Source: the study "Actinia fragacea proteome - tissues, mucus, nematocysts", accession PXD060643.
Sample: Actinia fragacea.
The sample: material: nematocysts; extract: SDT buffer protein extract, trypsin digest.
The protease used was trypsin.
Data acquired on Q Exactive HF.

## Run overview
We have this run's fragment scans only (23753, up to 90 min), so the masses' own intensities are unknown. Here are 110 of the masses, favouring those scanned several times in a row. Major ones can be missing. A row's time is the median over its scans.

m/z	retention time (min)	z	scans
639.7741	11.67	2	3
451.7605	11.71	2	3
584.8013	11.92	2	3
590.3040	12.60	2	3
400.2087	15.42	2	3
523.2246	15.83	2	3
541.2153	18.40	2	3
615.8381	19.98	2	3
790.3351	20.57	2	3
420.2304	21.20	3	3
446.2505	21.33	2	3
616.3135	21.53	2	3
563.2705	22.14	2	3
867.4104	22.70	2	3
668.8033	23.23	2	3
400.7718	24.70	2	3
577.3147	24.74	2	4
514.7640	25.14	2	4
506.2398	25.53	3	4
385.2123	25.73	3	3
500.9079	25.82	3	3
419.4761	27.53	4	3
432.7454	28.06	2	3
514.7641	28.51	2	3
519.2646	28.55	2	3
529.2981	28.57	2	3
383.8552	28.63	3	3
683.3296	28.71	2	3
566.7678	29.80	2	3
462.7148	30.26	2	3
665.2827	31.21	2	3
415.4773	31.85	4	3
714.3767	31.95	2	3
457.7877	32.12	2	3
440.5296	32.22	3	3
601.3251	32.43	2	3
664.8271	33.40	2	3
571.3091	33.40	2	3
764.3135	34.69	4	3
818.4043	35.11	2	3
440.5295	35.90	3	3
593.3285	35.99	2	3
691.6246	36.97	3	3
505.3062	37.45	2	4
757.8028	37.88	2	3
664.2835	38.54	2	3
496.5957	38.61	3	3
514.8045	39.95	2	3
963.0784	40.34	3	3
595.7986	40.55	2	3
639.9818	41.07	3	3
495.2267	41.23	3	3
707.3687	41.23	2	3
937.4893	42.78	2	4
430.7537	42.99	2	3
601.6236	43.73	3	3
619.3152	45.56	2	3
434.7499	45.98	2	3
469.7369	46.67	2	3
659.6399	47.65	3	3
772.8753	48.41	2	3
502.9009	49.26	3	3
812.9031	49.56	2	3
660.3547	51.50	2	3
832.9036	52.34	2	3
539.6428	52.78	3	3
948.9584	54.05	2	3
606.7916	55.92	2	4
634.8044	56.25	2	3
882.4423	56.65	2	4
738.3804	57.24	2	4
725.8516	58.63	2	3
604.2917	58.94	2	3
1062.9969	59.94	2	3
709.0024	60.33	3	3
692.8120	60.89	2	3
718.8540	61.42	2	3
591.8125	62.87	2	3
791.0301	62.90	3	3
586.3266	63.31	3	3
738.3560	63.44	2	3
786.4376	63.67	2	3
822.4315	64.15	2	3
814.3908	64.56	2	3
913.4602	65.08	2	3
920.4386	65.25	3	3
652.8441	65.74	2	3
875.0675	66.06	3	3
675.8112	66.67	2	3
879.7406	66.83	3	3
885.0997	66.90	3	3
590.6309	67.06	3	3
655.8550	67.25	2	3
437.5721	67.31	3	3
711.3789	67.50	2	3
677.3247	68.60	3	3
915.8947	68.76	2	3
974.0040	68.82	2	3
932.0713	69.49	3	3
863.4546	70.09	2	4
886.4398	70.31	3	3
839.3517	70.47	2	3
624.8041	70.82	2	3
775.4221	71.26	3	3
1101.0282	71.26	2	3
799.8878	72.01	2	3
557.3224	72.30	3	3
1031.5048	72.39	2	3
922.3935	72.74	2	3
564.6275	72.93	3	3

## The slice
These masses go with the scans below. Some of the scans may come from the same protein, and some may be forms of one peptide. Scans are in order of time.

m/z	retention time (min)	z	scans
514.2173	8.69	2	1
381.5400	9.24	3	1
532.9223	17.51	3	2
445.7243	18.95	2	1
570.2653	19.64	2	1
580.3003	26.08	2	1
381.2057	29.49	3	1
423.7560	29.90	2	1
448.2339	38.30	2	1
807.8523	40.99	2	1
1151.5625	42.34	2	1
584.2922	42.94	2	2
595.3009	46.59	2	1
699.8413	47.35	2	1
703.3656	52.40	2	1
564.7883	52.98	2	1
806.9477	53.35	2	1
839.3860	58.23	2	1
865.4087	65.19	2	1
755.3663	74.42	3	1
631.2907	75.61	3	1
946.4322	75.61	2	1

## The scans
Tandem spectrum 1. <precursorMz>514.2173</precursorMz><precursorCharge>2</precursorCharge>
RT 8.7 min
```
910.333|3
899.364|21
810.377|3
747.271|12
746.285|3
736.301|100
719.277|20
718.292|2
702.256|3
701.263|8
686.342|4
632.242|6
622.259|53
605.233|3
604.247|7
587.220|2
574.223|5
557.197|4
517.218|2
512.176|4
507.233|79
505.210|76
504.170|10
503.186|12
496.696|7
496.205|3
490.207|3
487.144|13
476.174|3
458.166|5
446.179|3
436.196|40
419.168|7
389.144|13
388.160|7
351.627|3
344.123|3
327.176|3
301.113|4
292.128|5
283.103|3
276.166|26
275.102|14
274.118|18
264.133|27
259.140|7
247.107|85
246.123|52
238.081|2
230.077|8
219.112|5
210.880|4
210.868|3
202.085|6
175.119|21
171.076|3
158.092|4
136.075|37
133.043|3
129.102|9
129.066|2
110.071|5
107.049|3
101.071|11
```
Leading candidate: QYNDAC[+57.0215]TR
Certainty: 99%
Source protein: Tropomyosin-like (LOC116303629, A0A6P8IPS3, Actinia tenebrosa)
Annotated peaks: a_1 (101.07), imm(C(cam)) (133.04), imm(Y) (136.08), y_1-NH3 (158.09), y_1 (175.12), int(ND) (230.08), y_2-NH3 (259.14), a_2 (264.13), b_2-H2O (274.12), b_2-NH3 (275.10), y_2 (276.17), b_2 (292.13), int(NDA) (301.11), b_3-H2O (388.16), b_3-NH3 (389.14), y_3-NH3 (419.17), y_3 (436.20), y_4-NH3 (490.21), b_4-H2O (503.19), b_4-NH3 (504.17), p-H2O++ (505.21), y_4 (507.23), b_5-H2O (574.22), y_5-H2O (604.25), y_5-NH3 (605.23), y_5 (622.26), y_6-H2O (718.29), y_6-NH3 (719.28), y_6 (736.30), y_7 (899.36)

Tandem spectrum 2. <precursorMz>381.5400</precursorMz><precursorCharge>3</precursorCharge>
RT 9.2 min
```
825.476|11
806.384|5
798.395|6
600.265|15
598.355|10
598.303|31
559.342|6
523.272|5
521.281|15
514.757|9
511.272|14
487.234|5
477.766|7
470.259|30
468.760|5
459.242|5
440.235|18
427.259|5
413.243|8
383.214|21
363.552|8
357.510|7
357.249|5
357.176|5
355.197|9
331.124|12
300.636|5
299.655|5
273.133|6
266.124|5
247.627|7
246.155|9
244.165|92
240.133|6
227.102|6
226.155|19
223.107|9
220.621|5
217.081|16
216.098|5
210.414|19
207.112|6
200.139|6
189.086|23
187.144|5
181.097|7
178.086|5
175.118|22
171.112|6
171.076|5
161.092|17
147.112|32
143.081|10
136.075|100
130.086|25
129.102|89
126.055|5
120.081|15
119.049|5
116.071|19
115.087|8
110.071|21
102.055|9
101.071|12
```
Leading candidate: TSENIKPEPK
Certainty: 99%
Source protein: Microtubule-actin cross-linking factor 1-like (LOC116304392, A0A6P8IUX8, Actinia tenebrosa)
Annotated peaks: imm(E) (102.06), y_1-H2O (129.10), y_1-NH3 (130.09), y_1 (147.11), a_2 (161.09), b_2-H2O (171.08), b_2 (189.09), y_2-H2O (226.16), y_2 (244.17), int(SEN) (331.12), y_3-H2O (355.20), int(ENI) (357.18), y_7++ (413.24), y_8-H2O++ (468.76), y_4 (470.26), y_8++ (477.77), y_9++ (521.28), y_5 (598.36), y_7 (825.48)

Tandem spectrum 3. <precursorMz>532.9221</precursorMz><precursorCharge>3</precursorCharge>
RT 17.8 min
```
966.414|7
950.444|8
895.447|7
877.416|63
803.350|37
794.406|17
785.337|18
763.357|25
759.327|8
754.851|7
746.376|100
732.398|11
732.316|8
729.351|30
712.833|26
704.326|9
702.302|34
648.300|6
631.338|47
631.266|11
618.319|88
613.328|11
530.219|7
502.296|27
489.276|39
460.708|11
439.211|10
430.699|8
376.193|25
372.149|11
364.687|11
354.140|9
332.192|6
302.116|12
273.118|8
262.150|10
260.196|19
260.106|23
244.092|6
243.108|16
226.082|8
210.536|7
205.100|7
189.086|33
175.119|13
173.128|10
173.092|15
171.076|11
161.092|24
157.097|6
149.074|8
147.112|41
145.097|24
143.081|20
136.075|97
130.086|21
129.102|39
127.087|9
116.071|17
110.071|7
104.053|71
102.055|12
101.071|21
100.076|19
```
Leading candidate: ATEREDTYENQIK
Certainty: 99%
Source protein: Tropomyosin-like (LOC116303629, A0A6P8IPS3, Actinia tenebrosa)
Annotated peaks: imm(Q) (101.07), imm(E) (102.06), y_1-H2O (129.10), y_1-NH3 (130.09), imm(Y) (136.08), a_2 (145.10), y_1 (147.11), b_2 (173.09), y_2 (260.20), int(ENQ-H2O) (354.14), int(ENQ) (372.15), y_4 (502.30), int(ERED) (530.22), y_5-H2O (613.33), y_5 (631.34), b_6 (702.30), y_11-NH3++ (704.33), y_11++ (712.83), y_12-NH3++ (754.85), y_12++ (763.36), b_7-H2O (785.34), y_6 (794.41), b_7 (803.35), y_7 (895.45), b_8 (966.41)

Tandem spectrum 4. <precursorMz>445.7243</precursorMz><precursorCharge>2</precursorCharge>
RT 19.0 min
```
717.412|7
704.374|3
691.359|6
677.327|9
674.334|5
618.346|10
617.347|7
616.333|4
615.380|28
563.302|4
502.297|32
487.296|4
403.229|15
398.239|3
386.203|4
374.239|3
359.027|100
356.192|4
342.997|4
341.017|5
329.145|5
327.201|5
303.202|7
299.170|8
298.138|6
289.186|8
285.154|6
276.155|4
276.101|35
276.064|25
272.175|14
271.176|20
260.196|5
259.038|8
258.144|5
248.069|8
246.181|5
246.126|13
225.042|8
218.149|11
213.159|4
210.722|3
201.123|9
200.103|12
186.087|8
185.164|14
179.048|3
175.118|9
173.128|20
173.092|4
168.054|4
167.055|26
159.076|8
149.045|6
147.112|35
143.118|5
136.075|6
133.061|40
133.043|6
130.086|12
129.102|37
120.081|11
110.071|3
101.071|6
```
Leading candidate: DC[+57.0215]IVNAAK
Certainty: 99%
Source protein: T-complex protein 1 subunit alpha (LOC116288248, A0A6P8H3E5, Actinia tenebrosa)
Annotated peaks: y_1-H2O (129.10), y_1-NH3 (130.09), imm(C(cam)) (133.04), y_1 (147.11), y_2-NH3 (201.12), y_2 (218.15), a_2 (248.07), y_3-H2O (271.18), b_2 (276.06), int(VNA) (285.15), y_3 (289.19), int(IVN) (327.20), int(VNAA) (356.19), y_4-NH3 (386.20), int(IVNA) (398.24), y_4 (403.23), y_5 (502.30), y_6 (615.38)

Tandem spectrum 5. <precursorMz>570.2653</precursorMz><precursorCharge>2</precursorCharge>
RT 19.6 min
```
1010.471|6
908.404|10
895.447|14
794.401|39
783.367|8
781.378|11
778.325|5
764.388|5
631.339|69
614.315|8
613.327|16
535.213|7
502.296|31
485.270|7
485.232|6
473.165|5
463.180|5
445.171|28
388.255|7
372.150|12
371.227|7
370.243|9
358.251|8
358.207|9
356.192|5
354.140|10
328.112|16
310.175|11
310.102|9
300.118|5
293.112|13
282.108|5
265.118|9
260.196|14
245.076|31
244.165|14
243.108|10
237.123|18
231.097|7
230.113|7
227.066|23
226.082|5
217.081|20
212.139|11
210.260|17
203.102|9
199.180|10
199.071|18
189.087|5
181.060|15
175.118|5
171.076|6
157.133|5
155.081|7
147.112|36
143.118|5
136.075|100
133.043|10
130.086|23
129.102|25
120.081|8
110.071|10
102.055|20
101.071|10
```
Against scan 3, the neutral mass is about 457.23 Da lighter. Shared peaks include that scan's y_1, y_2, y_4, y_5, y_6 and y_7. Shifted by that mass: that scan's b_6 to 245.08 (b_2 here).
Leading candidate: EDTYENQIK
Certainty: 99%
Source protein: Tropomyosin-like (LOC116303629, A0A6P8IPS3, Actinia tenebrosa)
Annotated peaks: imm(Q) (101.07), a_1 (102.06), y_1-H2O (129.10), y_1-NH3 (130.09), imm(Y) (136.08), y_1 (147.11), a_2 (217.08), b_2-H2O (227.07), int(TY-CO) (237.12), int(NQ) (243.11), b_2 (245.08), y_2 (260.20), int(TY) (265.12), int(YE) (293.11), b_3-H2O (328.11), int(ENQ-H2O) (354.14), int(NQI) (356.19), y_3-H2O (370.24), y_3-NH3 (371.23), int(ENQ) (372.15), y_3 (388.26), int(ENQI) (485.23), y_4-NH3 (485.27), y_4 (502.30), int(YENQ) (535.21), y_5-H2O (613.33), y_5-NH3 (614.32), y_5 (631.34), y_6 (794.40), y_7 (895.45), y_8 (1010.47)

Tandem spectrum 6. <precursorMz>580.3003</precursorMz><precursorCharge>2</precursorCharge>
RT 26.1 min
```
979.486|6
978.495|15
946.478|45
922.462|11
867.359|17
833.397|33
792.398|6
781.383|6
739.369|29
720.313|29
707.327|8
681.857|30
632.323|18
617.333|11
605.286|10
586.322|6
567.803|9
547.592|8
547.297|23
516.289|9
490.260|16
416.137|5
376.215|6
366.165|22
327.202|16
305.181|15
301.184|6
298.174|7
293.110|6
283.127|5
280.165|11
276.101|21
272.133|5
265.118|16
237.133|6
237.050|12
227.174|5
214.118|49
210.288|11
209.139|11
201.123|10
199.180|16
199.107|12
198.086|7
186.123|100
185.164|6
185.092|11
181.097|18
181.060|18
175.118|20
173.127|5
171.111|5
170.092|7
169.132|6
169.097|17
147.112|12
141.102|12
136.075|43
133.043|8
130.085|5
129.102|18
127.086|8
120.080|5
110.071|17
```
Leading candidate: NVLIDDNASAK
Certainty: 99%
Source protein: Tyrosine-protein kinase (LOC116300556, A0A6P8I9M1, Actinia tenebrosa)
Annotated peaks: y_1-H2O (129.10), y_1-NH3 (130.09), y_1 (147.11), a_2 (186.12), y_2-NH3 (201.12), b_2 (214.12), y_3 (305.18), b_3 (327.20), y_4 (376.22), int(DDNA) (416.14), y_5 (490.26), y_6 (605.29), y_7 (720.31), y_8 (833.40), y_9 (946.48)

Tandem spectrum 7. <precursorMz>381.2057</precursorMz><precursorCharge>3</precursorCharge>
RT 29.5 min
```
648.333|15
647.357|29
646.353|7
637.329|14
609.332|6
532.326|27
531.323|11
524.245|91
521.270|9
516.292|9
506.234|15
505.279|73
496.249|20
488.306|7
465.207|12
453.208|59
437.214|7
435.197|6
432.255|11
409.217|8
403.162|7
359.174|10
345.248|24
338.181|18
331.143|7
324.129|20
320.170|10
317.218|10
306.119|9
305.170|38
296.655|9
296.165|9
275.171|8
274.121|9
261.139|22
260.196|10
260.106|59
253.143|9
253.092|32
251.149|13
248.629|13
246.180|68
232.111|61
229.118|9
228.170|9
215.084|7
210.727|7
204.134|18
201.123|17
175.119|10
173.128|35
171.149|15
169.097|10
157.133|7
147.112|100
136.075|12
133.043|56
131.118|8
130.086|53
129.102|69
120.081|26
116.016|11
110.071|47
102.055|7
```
Leading candidate: SLHDAIC[+57.0215]VVK
Certainty: 99%
Source protein: T-complex protein 1 subunit alpha (LOC116288248, A0A6P8H3E5, Actinia tenebrosa)
Annotated peaks: imm(H) (110.07), y_1-H2O (129.10), y_1-NH3 (130.09), imm(C(cam)) (133.04), y_1 (147.11), y_3++ (173.13), b_2 (201.12), y_2-H2O (228.17), int(C[+57.0215]V-CO) (232.11), y_2 (246.18), int(LH) (251.15), int(HD) (253.09), y_4++ (253.14), int(C[+57.0215]V) (260.11), int(IC[+57.0215]) (274.12), b_3-H2O (320.17), int(HDA) (324.13), b_3 (338.18), y_3 (345.25), int(C[+57.0215]VV) (359.17), b_4-H2O (435.20), int(LHDA) (437.21), b_4 (453.21), a_5 (496.25), y_4 (505.28), b_5-H2O (506.23), b_5 (524.25), a_6 (609.33), b_6 (637.33)

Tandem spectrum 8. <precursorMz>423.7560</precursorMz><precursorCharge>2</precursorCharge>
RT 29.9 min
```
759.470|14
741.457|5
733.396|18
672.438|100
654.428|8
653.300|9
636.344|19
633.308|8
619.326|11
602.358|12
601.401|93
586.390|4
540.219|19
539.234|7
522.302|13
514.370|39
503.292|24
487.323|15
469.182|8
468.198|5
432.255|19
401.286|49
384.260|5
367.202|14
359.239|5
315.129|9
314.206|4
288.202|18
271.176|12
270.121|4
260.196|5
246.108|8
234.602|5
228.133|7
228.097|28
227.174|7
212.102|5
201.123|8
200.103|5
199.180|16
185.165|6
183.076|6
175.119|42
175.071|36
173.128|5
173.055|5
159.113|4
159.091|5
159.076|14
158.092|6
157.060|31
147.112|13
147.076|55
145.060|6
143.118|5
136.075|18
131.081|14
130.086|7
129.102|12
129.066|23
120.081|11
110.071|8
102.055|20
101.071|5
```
Leading candidate: SSASIILR
Certainty: 99%
Source protein: T-complex protein 1 subunit alpha (LOC116288248, A0A6P8H3E5, Actinia tenebrosa)
Annotated peaks: int(SA-CO) (131.08), a_2 (147.08), b_2-H2O (157.06), y_1-NH3 (158.09), int(SA) (159.08), int(SI-CO) (173.13), b_2 (175.07), y_1 (175.12), int(II-CO) (199.18), int(SI) (201.12), int(II) (227.17), b_3-H2O (228.10), b_3 (246.11), y_2-NH3 (271.18), y_2 (288.20), int(SII) (314.21), b_4-H2O (315.13), y_3-NH3 (384.26), y_3 (401.29), y_4 (514.37), y_5 (601.40), y_6-H2O (654.43), y_6 (672.44), y_7-H2O (741.46), y_7 (759.47)

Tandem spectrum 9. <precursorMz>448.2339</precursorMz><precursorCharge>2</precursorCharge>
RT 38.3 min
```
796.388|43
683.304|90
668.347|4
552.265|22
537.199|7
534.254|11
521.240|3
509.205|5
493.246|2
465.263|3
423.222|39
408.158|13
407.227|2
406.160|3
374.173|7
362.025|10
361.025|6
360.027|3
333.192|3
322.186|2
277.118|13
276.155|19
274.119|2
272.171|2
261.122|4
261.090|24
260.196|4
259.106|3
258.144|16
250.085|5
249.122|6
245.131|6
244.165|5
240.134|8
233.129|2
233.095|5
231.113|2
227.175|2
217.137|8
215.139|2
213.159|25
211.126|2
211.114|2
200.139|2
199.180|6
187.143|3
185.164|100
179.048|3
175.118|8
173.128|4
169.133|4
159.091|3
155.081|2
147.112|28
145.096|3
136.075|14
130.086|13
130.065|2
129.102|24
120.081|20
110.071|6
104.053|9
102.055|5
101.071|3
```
Leading candidate: VLMEFEK
Certainty: 99%
Source protein: Short-chain collagen C4-like (LOC116298119, A0A6P8IAS2, Actinia tenebrosa)
Annotated peaks: imm(E) (102.06), imm(M) (104.05), imm(F) (120.08), y_1-H2O (129.10), y_1-NH3 (130.09), y_1 (147.11), a_2 (185.16), b_2 (213.16), int(LM-CO) (217.14), int(ME-CO) (233.10), int(LM) (245.13), int(EF-CO) (249.12), y_2-H2O (258.14), int(EF-H2O) (259.11), int(ME) (261.09), y_2 (276.16), int(EF) (277.12), int(LME) (374.17), int(EFE) (406.16), int(MEF) (408.16), y_3 (423.22), int(LMEF) (521.24), y_4-H2O (534.25), int(MEFE) (537.20), y_4 (552.27), y_5 (683.30), y_6 (796.39)

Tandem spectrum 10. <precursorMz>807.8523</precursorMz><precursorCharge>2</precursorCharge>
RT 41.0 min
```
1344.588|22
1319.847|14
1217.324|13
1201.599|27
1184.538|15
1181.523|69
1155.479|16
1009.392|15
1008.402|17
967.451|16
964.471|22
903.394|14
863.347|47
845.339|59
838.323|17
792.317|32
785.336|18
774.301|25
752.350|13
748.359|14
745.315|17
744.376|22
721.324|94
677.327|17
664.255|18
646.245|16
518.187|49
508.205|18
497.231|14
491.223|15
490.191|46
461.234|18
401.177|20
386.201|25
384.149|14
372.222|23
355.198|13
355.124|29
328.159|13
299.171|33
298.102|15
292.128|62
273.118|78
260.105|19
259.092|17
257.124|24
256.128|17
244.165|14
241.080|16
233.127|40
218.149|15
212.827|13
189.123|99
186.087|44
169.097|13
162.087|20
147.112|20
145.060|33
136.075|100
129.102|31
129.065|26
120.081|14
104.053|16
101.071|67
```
Leading candidate: EEGGYQQAYQSGQLG
Certainty: 90%
Source protein: T-complex protein 1 subunit alpha (LOC116288248, A0A6P8H3E5, Actinia tenebrosa)
Annotated peaks: imm(Q) (101.07), imm(Y) (136.08), y_2 (189.12), b_2-H2O (241.08), b_2 (259.09), int(QSG) (273.12), b_3-H2O (298.10), y_3-H2O (299.17), int(QQA) (328.16), b_4-H2O (355.12), int(SGQL) (386.20), int(QSGQ) (401.18), y_5 (461.23), int(YQQA) (491.22), b_5-H2O (518.19), b_6-H2O (646.25), b_6 (664.26), y_7 (752.35), b_7-H2O (774.30), b_7 (792.32), b_8-H2O (845.34), b_8 (863.35), b_9-H2O (1008.40), b_9-NH3 (1009.39)

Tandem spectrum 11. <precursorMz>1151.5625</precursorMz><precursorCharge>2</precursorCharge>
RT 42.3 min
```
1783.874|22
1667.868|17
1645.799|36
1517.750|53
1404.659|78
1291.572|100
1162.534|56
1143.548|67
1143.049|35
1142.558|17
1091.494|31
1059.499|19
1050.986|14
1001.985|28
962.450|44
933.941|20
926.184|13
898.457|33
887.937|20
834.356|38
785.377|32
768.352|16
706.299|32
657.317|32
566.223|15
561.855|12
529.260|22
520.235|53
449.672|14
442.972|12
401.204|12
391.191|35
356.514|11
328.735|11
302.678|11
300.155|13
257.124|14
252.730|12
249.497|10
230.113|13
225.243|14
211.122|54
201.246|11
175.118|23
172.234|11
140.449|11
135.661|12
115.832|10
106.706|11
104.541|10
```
Leading candidate: LADTQQQLIEAEKQADESER
Certainty: 99%
Source protein: Tropomyosin-like (LOC116303629, A0A6P8IPS3, Actinia tenebrosa)
Annotated peaks: y_1 (175.12), int(TQ) (230.11), int(QQ) (257.12), b_3 (300.16), y_3 (391.19), b_4 (401.20), y_4 (520.24), b_5 (529.26), b_6 (657.32), y_6 (706.30), b_7-NH3 (768.35), b_7 (785.38), y_7 (834.36), b_8 (898.46), y_8 (962.45), y_17++ (1001.99), y_18-NH3++ (1050.99), y_18++ (1059.50), y_9 (1091.49), p-H2O++ (1142.56), p-NH3++ (1143.05), p-NH3++ M+1 (1143.55), y_10 (1162.53), y_11 (1291.57), y_12 (1404.66), y_13 (1517.75), y_14 (1645.80), b_15 (1667.87)

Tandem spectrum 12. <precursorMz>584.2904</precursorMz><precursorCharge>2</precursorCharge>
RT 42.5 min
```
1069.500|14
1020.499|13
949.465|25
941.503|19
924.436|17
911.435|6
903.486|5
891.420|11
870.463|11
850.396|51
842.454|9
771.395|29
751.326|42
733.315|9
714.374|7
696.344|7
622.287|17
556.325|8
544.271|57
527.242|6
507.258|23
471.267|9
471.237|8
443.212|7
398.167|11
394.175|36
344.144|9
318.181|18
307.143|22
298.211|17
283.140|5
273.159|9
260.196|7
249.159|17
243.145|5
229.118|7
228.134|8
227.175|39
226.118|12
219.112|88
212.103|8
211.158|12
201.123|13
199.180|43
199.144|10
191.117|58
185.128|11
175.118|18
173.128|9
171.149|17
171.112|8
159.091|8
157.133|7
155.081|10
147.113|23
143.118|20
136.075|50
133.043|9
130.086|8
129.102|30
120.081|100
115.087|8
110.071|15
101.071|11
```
Leading candidate: FAVVEDISC[+57.0215]K
Certainty: 99%
Source protein: Nuclear protein localization protein 4 homolog (LOC116308910, A0A6P8JG78, Actinia tenebrosa)
Annotated peaks: imm(F) (120.08), y_1-H2O (129.10), y_1-NH3 (130.09), imm(C(cam)) (133.04), int(AV-CO) (143.12), y_1 (147.11), int(AV) (171.11), int(VV-CO) (171.15), int(IS-CO) (173.13), a_2 (191.12), int(VV) (199.14), int(IS) (201.12), b_2 (219.11), int(VE) (229.12), y_2 (307.14), b_3 (318.18), int(VED) (344.14), y_3 (394.18), int(VVED) (443.21), y_4 (507.26), y_5 (622.29), y_6-H2O (733.32), y_6 (751.33), y_7 (850.40), y_8 (949.47), y_9 (1020.50)

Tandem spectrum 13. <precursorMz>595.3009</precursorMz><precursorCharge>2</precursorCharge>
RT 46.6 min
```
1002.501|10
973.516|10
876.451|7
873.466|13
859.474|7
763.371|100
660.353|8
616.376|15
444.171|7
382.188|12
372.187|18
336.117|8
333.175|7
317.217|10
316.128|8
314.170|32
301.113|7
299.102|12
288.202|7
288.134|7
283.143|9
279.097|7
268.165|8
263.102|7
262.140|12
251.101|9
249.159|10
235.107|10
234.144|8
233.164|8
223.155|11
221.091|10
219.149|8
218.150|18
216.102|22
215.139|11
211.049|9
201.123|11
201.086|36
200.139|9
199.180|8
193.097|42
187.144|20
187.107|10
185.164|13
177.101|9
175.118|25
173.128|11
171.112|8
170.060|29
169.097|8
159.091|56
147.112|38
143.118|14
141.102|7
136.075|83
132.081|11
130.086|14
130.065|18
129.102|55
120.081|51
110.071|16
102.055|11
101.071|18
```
Leading candidate: WENVDDIVAK selected as M+1
Certainty: 95%
Source protein: Microtubule-actin cross-linking factor 1-like (LOC116304392, A0A6P8IUX8, Actinia tenebrosa)
Annotated peaks: imm(E) (102.06), y_1-H2O (129.10), y_1-NH3 (130.09), y_1 (147.11), imm(W) (159.09), y_2-H2O (200.14), y_2-NH3 (201.12), y_2 (218.15), a_2 (288.13), b_2 (316.13), y_3 (317.22), y_6 (660.35), y_8 (873.47), y_9 (1002.50)

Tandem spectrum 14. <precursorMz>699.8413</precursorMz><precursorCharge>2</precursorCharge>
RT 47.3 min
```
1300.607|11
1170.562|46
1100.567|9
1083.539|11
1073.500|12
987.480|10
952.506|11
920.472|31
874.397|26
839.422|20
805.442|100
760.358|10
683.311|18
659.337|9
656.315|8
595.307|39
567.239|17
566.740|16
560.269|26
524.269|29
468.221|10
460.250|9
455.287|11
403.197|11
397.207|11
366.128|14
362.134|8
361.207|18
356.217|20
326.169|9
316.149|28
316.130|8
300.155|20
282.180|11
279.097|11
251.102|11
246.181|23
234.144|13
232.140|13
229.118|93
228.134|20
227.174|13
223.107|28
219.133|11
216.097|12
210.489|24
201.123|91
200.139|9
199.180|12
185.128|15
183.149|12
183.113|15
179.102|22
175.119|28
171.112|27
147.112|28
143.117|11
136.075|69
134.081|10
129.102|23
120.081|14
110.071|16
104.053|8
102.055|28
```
Leading candidate: VESYDPIAYDVK
Certainty: 99%
Source protein: Microtubule-actin cross-linking factor 1-like (LOC116304392, A0A6P8IUX8, Actinia tenebrosa)
Annotated peaks: imm(E) (102.06), y_1-H2O (129.10), imm(Y) (136.08), y_1 (147.11), int(IA) (185.13), a_2 (201.12), int(SY-CO) (223.11), b_2 (229.12), y_2 (246.18), int(SY) (251.10), int(YD) (279.10), int(PIA) (282.18), b_3 (316.15), int(DPI) (326.17), y_3 (361.21), int(SYD) (366.13), int(DPIA) (397.21), y_4 (524.27), int(PIAYD) (560.27), y_5 (595.31), int(PIAYDV) (659.34), y_7 (805.44), y_8 (920.47), y_9 (1083.54), y_10 (1170.56)

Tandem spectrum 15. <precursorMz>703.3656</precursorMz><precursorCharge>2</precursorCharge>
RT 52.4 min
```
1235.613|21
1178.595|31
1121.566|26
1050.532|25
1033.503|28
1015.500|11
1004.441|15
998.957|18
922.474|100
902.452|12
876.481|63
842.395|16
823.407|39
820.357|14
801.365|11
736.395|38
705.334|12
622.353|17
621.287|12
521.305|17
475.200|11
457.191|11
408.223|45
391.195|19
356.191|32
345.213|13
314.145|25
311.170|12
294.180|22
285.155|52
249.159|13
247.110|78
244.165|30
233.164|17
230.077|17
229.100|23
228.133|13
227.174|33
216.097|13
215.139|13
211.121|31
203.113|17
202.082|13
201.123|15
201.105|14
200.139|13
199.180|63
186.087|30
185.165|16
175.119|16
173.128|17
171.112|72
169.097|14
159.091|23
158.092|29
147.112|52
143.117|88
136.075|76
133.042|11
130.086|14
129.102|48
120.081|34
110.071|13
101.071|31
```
Leading candidate: AVNAQWNTLNFK
Certainty: 99%
Source protein: Microtubule-actin cross-linking factor 1-like (LOC116304392, A0A6P8IUX8, Actinia tenebrosa)
Annotated peaks: imm(Q) (101.07), imm(F) (120.08), y_1-H2O (129.10), y_1-NH3 (130.09), a_2 (143.12), y_1 (147.11), int(NA-CO) (158.09), imm(W) (159.09), b_2 (171.11), int(NA) (186.09), int(LN-CO) (200.14), int(TL) (215.14), int(NT) (216.10), int(LN) (228.13), b_3 (285.16), y_2 (294.18), int(NAQ) (314.15), b_4 (356.19), y_3-NH3 (391.20), y_3 (408.22), y_4 (521.31), y_5 (622.35), y_6 (736.40), y_7 (922.47), y_8-NH3 (1033.50), y_8 (1050.53), y_9 (1121.57), y_10 (1235.61)

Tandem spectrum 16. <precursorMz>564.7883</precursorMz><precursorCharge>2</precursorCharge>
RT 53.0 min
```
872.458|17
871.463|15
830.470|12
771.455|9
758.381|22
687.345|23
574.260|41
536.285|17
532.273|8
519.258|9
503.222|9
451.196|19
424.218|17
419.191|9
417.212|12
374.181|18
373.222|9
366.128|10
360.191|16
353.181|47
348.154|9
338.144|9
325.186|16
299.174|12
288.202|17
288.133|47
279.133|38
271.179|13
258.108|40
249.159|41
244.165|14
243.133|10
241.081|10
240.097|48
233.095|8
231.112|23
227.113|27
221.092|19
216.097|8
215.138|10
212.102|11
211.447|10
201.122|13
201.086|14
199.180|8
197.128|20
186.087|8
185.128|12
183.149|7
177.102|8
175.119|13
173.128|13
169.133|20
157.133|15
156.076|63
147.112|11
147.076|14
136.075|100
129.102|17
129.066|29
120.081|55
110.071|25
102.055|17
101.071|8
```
Leading candidate: EQLAIAEFAH
Certainty: 99%
Source protein: T-complex protein 1 subunit alpha (LOC116288248, A0A6P8H3E5, Actinia tenebrosa)
Annotated peaks: imm(Q) (101.07), a_1 (102.06), imm(H) (110.07), imm(F) (120.08), y_1 (156.08), y_2 (227.11), b_2-H2O (240.10), b_2-NH3 (241.08), b_2 (258.11), int(AEF) (348.15), b_3-H2O (353.18), y_3 (374.18), int(AEFA) (419.19), b_4-H2O (424.22), y_4 (503.22), y_5 (574.26), y_6 (687.35), y_7 (758.38), y_8 (871.46)

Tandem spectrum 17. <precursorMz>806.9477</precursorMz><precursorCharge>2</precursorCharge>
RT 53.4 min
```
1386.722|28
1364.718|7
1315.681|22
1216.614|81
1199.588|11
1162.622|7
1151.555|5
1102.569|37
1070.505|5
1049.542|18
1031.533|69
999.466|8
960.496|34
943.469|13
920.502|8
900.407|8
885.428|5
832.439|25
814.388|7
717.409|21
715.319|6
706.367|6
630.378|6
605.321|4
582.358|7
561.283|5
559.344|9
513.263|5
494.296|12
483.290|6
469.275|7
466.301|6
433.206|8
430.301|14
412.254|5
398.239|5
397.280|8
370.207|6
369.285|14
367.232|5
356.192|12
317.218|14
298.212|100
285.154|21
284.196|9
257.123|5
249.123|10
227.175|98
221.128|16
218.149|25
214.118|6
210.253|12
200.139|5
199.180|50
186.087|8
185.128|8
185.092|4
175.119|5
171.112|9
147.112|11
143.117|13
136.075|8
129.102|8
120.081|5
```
Leading candidate: not identified

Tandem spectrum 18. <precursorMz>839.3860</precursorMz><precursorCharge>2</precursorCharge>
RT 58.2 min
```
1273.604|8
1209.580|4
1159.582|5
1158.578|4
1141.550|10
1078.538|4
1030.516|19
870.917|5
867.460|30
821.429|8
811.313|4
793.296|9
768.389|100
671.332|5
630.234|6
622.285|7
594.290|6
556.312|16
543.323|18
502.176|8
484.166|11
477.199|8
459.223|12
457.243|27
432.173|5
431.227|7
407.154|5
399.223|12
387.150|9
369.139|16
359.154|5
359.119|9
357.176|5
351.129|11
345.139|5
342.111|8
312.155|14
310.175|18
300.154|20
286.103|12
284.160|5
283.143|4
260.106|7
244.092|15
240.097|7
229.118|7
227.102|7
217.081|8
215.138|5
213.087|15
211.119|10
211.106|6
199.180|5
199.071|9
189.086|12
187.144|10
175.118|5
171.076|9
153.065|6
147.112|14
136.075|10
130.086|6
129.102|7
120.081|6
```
Leading candidate: ESSTDQYVPDVFYK
Certainty: 99%
Source protein: Nuclear protein localization protein 4 homolog (LOC116308910, A0A6P8JG78, Actinia tenebrosa)
Annotated peaks: imm(F) (120.08), y_1-H2O (129.10), y_1-NH3 (130.09), imm(Y) (136.08), y_1 (147.11), a_2 (189.09), b_2-H2O (199.07), int(PD) (213.09), b_2 (217.08), int(DQ) (244.09), b_3-H2O (286.10), y_2 (310.18), int(VPD) (312.16), int(TDQ) (345.14), b_4-H2O (387.15), int(DQY) (407.15), int(STDQ) (432.17), y_3 (457.24), int(PDVF) (459.22), b_5-H2O (502.18), y_4 (556.31), int(PDVFY) (622.29), b_6-H2O (630.23), y_5 (671.33), y_6 (768.39), b_7-H2O (793.30), b_7 (811.31), y_7 (867.46), y_8 (1030.52), y_9-NH3 (1141.55), y_9 (1158.58), y_9 M+1 (1159.58), y_10 (1273.60)

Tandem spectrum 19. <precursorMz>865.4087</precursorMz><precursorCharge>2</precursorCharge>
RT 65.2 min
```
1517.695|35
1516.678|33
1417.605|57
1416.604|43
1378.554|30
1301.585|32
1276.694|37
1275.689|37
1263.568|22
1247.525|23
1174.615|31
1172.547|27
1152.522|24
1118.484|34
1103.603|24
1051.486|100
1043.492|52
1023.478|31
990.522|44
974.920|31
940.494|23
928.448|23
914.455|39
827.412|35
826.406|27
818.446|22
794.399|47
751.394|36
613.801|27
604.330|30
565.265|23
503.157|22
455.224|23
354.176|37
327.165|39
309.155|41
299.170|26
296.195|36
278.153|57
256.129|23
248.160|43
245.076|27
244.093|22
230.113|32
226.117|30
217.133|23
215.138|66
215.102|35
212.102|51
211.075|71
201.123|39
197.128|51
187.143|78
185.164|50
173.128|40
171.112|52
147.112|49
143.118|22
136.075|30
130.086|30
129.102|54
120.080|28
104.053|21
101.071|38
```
Leading candidate: LTVDEEEYFENLTK
Certainty: 99%
Source protein: Tyrosine-protein kinase (LOC116300556, A0A6P8I9M1, Actinia tenebrosa)
Annotated peaks: imm(F) (120.08), y_1-H2O (129.10), y_1-NH3 (130.09), imm(Y) (136.08), y_1 (147.11), a_2 (187.14), b_2-H2O (197.13), b_2 (215.14), y_2 (248.16), b_3-H2O (296.20), int(DEEE) (503.16), y_5 (604.33), y_6 (751.39), y_7 (914.46), y_8 (1043.49), y_9 (1172.55), y_10 (1301.59), y_11 (1416.60), y_11 M+1 (1417.61)

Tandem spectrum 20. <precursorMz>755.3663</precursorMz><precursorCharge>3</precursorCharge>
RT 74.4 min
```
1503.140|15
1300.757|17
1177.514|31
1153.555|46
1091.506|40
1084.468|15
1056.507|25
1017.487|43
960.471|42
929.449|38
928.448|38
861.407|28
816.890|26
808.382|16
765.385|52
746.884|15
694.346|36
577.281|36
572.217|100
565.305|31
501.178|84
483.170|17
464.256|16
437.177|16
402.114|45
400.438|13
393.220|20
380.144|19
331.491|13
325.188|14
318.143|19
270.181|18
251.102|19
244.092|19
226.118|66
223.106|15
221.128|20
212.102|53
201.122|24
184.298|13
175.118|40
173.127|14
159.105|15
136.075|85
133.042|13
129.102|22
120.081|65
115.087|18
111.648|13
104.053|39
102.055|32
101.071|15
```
Leading candidate: no confident match

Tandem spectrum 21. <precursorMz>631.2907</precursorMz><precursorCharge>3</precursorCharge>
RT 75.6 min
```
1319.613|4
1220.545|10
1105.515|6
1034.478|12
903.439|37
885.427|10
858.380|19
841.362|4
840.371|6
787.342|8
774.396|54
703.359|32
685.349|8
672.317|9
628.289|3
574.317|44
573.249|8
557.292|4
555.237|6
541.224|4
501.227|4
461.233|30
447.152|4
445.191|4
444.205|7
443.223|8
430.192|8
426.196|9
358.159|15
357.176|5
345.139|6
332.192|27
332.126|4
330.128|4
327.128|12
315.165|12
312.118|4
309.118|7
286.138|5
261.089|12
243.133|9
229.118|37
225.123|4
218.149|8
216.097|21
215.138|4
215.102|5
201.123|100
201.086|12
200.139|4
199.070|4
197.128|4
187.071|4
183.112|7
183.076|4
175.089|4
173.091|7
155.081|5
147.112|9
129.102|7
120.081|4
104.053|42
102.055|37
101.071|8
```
Leading candidate: DLESQVDAMEAELENAK
Certainty: 99%
Source protein: Tropomyosin-like (LOC116303629, A0A6P8IPS3, Actinia tenebrosa)
Annotated peaks: imm(Q) (101.07), imm(E) (102.06), imm(M) (104.05), y_1-H2O (129.10), y_1 (147.11), int(EA-CO) (173.09), int(EA-H2O) (183.08), int(DA) (187.07), y_2-H2O (200.14), int(EA) (201.09), a_2 (201.12), int(VD) (215.10), int(LE-CO) (215.14), int(SQ) (216.10), y_2 (218.15), int(LE-H2O) (225.12), b_2 (229.12), int(LE) (243.13), int(ME) (261.09), int(VDA) (286.14), int(EAE-H2O) (312.12), y_3-NH3 (315.17), int(ESQ-H2O) (327.13), int(EAE) (330.13), int(AME) (332.13), y_3 (332.19), int(ESQ) (345.14), int(LEN) (357.18), b_3 (358.16), int(SQVD) (430.19), y_4-H2O (443.22), y_4-NH3 (444.21), b_4 (445.19), int(DAME) (447.15), y_4 (461.23), b_5-H2O (555.24), y_5-NH3 (557.29), b_5 (573.25), y_5 (574.32), b_6 (672.32), y_6-H2O (685.35), y_6 (703.36), y_7 (774.40), b_7 (787.34), b_8-H2O (840.37), b_8-NH3 (841.36), b_8 (858.38), y_8-H2O (885.43), y_8 (903.44), y_9 (1034.48), y_10 (1105.52), y_11 (1220.55), y_12 (1319.61)

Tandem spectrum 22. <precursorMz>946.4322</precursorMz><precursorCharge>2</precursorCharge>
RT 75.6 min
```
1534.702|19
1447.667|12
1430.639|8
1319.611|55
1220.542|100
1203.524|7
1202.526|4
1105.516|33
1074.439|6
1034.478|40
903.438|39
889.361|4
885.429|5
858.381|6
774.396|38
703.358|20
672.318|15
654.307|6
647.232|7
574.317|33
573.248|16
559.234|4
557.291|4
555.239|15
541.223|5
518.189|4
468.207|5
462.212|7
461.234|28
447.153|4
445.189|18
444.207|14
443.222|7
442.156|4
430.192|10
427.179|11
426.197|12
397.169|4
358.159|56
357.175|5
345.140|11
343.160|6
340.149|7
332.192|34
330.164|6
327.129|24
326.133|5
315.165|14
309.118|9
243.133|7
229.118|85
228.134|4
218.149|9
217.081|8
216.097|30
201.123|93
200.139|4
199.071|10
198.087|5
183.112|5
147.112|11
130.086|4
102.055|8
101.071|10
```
The same neutral mass as scan 21, at another charge and at about the same time. Recurring here: scan 21's y_5, y_6, y_7, y_8, y_9, y_10, y_11 and y_12.
Leading candidate: DLESQVDAMEAELENAK
Certainty: 99%
Source protein: Tropomyosin-like (LOC116303629, A0A6P8IPS3, Actinia tenebrosa)
Annotated peaks: imm(Q) (101.07), imm(E) (102.06), y_1-NH3 (130.09), y_1 (147.11), int(SQ-H2O) (198.09), int(ES-H2O) (199.07), y_2-H2O (200.14), a_2 (201.12), int(SQ) (216.10), int(ES) (217.08), y_2 (218.15), int(QV) (228.13), b_2 (229.12), int(LE) (243.13), y_3-NH3 (315.17), int(ESQ-H2O) (327.13), a_3 (330.16), y_3 (332.19), b_3-H2O (340.15), int(QVD) (343.16), int(ESQ) (345.14), int(LEN) (357.18), b_3 (358.16), b_4-H2O (427.18), int(SQVD) (430.19), y_4-H2O (443.22), y_4-NH3 (444.21), b_4 (445.19), int(DAME) (447.15), y_4 (461.23), b_5-H2O (555.24), y_5-NH3 (557.29), b_5 (573.25), y_5 (574.32), b_6-H2O (654.31), b_6 (672.32), y_6 (703.36), y_7 (774.40), b_8 (858.38), y_8-H2O (885.43), y_8 (903.44), y_9 (1034.48), y_10 (1105.52), y_11-H2O (1202.53), y_11-NH3 (1203.52), y_11 (1220.54), y_12 (1319.61), y_13-NH3 (1430.64), y_13 (1447.67), y_14 (1534.70)

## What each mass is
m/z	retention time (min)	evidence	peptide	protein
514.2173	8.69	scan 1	QYNDAC[+57.0215]TR	Tropomyosin-like (A0A6P8IPS3)
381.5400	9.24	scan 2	TSENIKPEPK	Microtubule-actin cross-linking factor 1-like (A0A6P8IUX8)
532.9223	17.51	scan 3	ATEREDTYENQIK	Tropomyosin-like (A0A6P8IPS3)
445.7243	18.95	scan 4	DC[+57.0215]IVNAAK	T-complex protein 1 subunit alpha (A0A6P8H3E5)
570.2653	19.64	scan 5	EDTYENQIK	Tropomyosin-like (A0A6P8IPS3)
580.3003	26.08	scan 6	NVLIDDNASAK	Tyrosine-protein kinase (A0A6P8I9M1)
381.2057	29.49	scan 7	SLHDAIC[+57.0215]VVK	T-complex protein 1 subunit alpha (A0A6P8H3E5)
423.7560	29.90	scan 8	SSASIILR	T-complex protein 1 subunit alpha (A0A6P8H3E5)
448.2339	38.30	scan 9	VLMEFEK	Short-chain collagen C4-like (A0A6P8IAS2)
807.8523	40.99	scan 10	EEGGYQQAYQSGQLG	T-complex protein 1 subunit alpha (A0A6P8H3E5)
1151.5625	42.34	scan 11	LADTQQQLIEAEKQADESER	Tropomyosin-like (A0A6P8IPS3)
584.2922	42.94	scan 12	FAVVEDISC[+57.0215]K	Nuclear protein localization protein 4 homolog (A0A6P8JG78)
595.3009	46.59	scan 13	WENVDDIVAK selected as M+1	Microtubule-actin cross-linking factor 1-like (A0A6P8IUX8)
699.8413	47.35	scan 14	VESYDPIAYDVK	Microtubule-actin cross-linking factor 1-like (A0A6P8IUX8)
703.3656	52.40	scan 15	AVNAQWNTLNFK	Microtubule-actin cross-linking factor 1-like (A0A6P8IUX8)
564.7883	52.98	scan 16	EQLAIAEFAH	T-complex protein 1 subunit alpha (A0A6P8H3E5)
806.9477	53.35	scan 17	unlabelled	-
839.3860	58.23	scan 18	ESSTDQYVPDVFYK	Nuclear protein localization protein 4 homolog (A0A6P8JG78)
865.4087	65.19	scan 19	LTVDEEEYFENLTK	Tyrosine-protein kinase (A0A6P8I9M1)
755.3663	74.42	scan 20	unlabelled	-
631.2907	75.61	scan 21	DLESQVDAMEAELENAK	Tropomyosin-like (A0A6P8IPS3)
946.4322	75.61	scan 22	DLESQVDAMEAELENAK	Tropomyosin-like (A0A6P8IPS3)

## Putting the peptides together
- Scans 1, 3, 5, 11, 21 and 22: 5 peptides of Tropomyosin-like (LOC116303629, A0A6P8IPS3, Actinia tenebrosa). These scans cover residues 64-83, 105-112, 172-184 and 206-222 of its 242 residues.
- Scans 2, 13, 14 and 15: 4 peptides of Microtubule-actin cross-linking factor 1-like (LOC116304392, A0A6P8IUX8, Actinia tenebrosa). These scans cover residues 3390-3399, 3987-3998, 4056-4065 and 4640-4651 of its 5568 residues.
- Scans 4, 7, 8, 10 and 16: 5 peptides of T-complex protein 1 subunit alpha (LOC116288248, A0A6P8H3E5, Actinia tenebrosa). These scans cover residues 152-159, 377-384, 397-406, 440-449 and 545-559 of its 559 residues.
- Scans 6 and 19: 2 peptides of Tyrosine-protein kinase (LOC116300556, A0A6P8I9M1, Actinia tenebrosa). These scans cover residues 132-145 and 316-326 of its 445 residues.
- Scans 12 and 18: 2 peptides of Nuclear protein localization protein 4 homolog (LOC116308910, A0A6P8JG78, Actinia tenebrosa). These scans cover residues 189-198 and 423-436 of its 618 residues.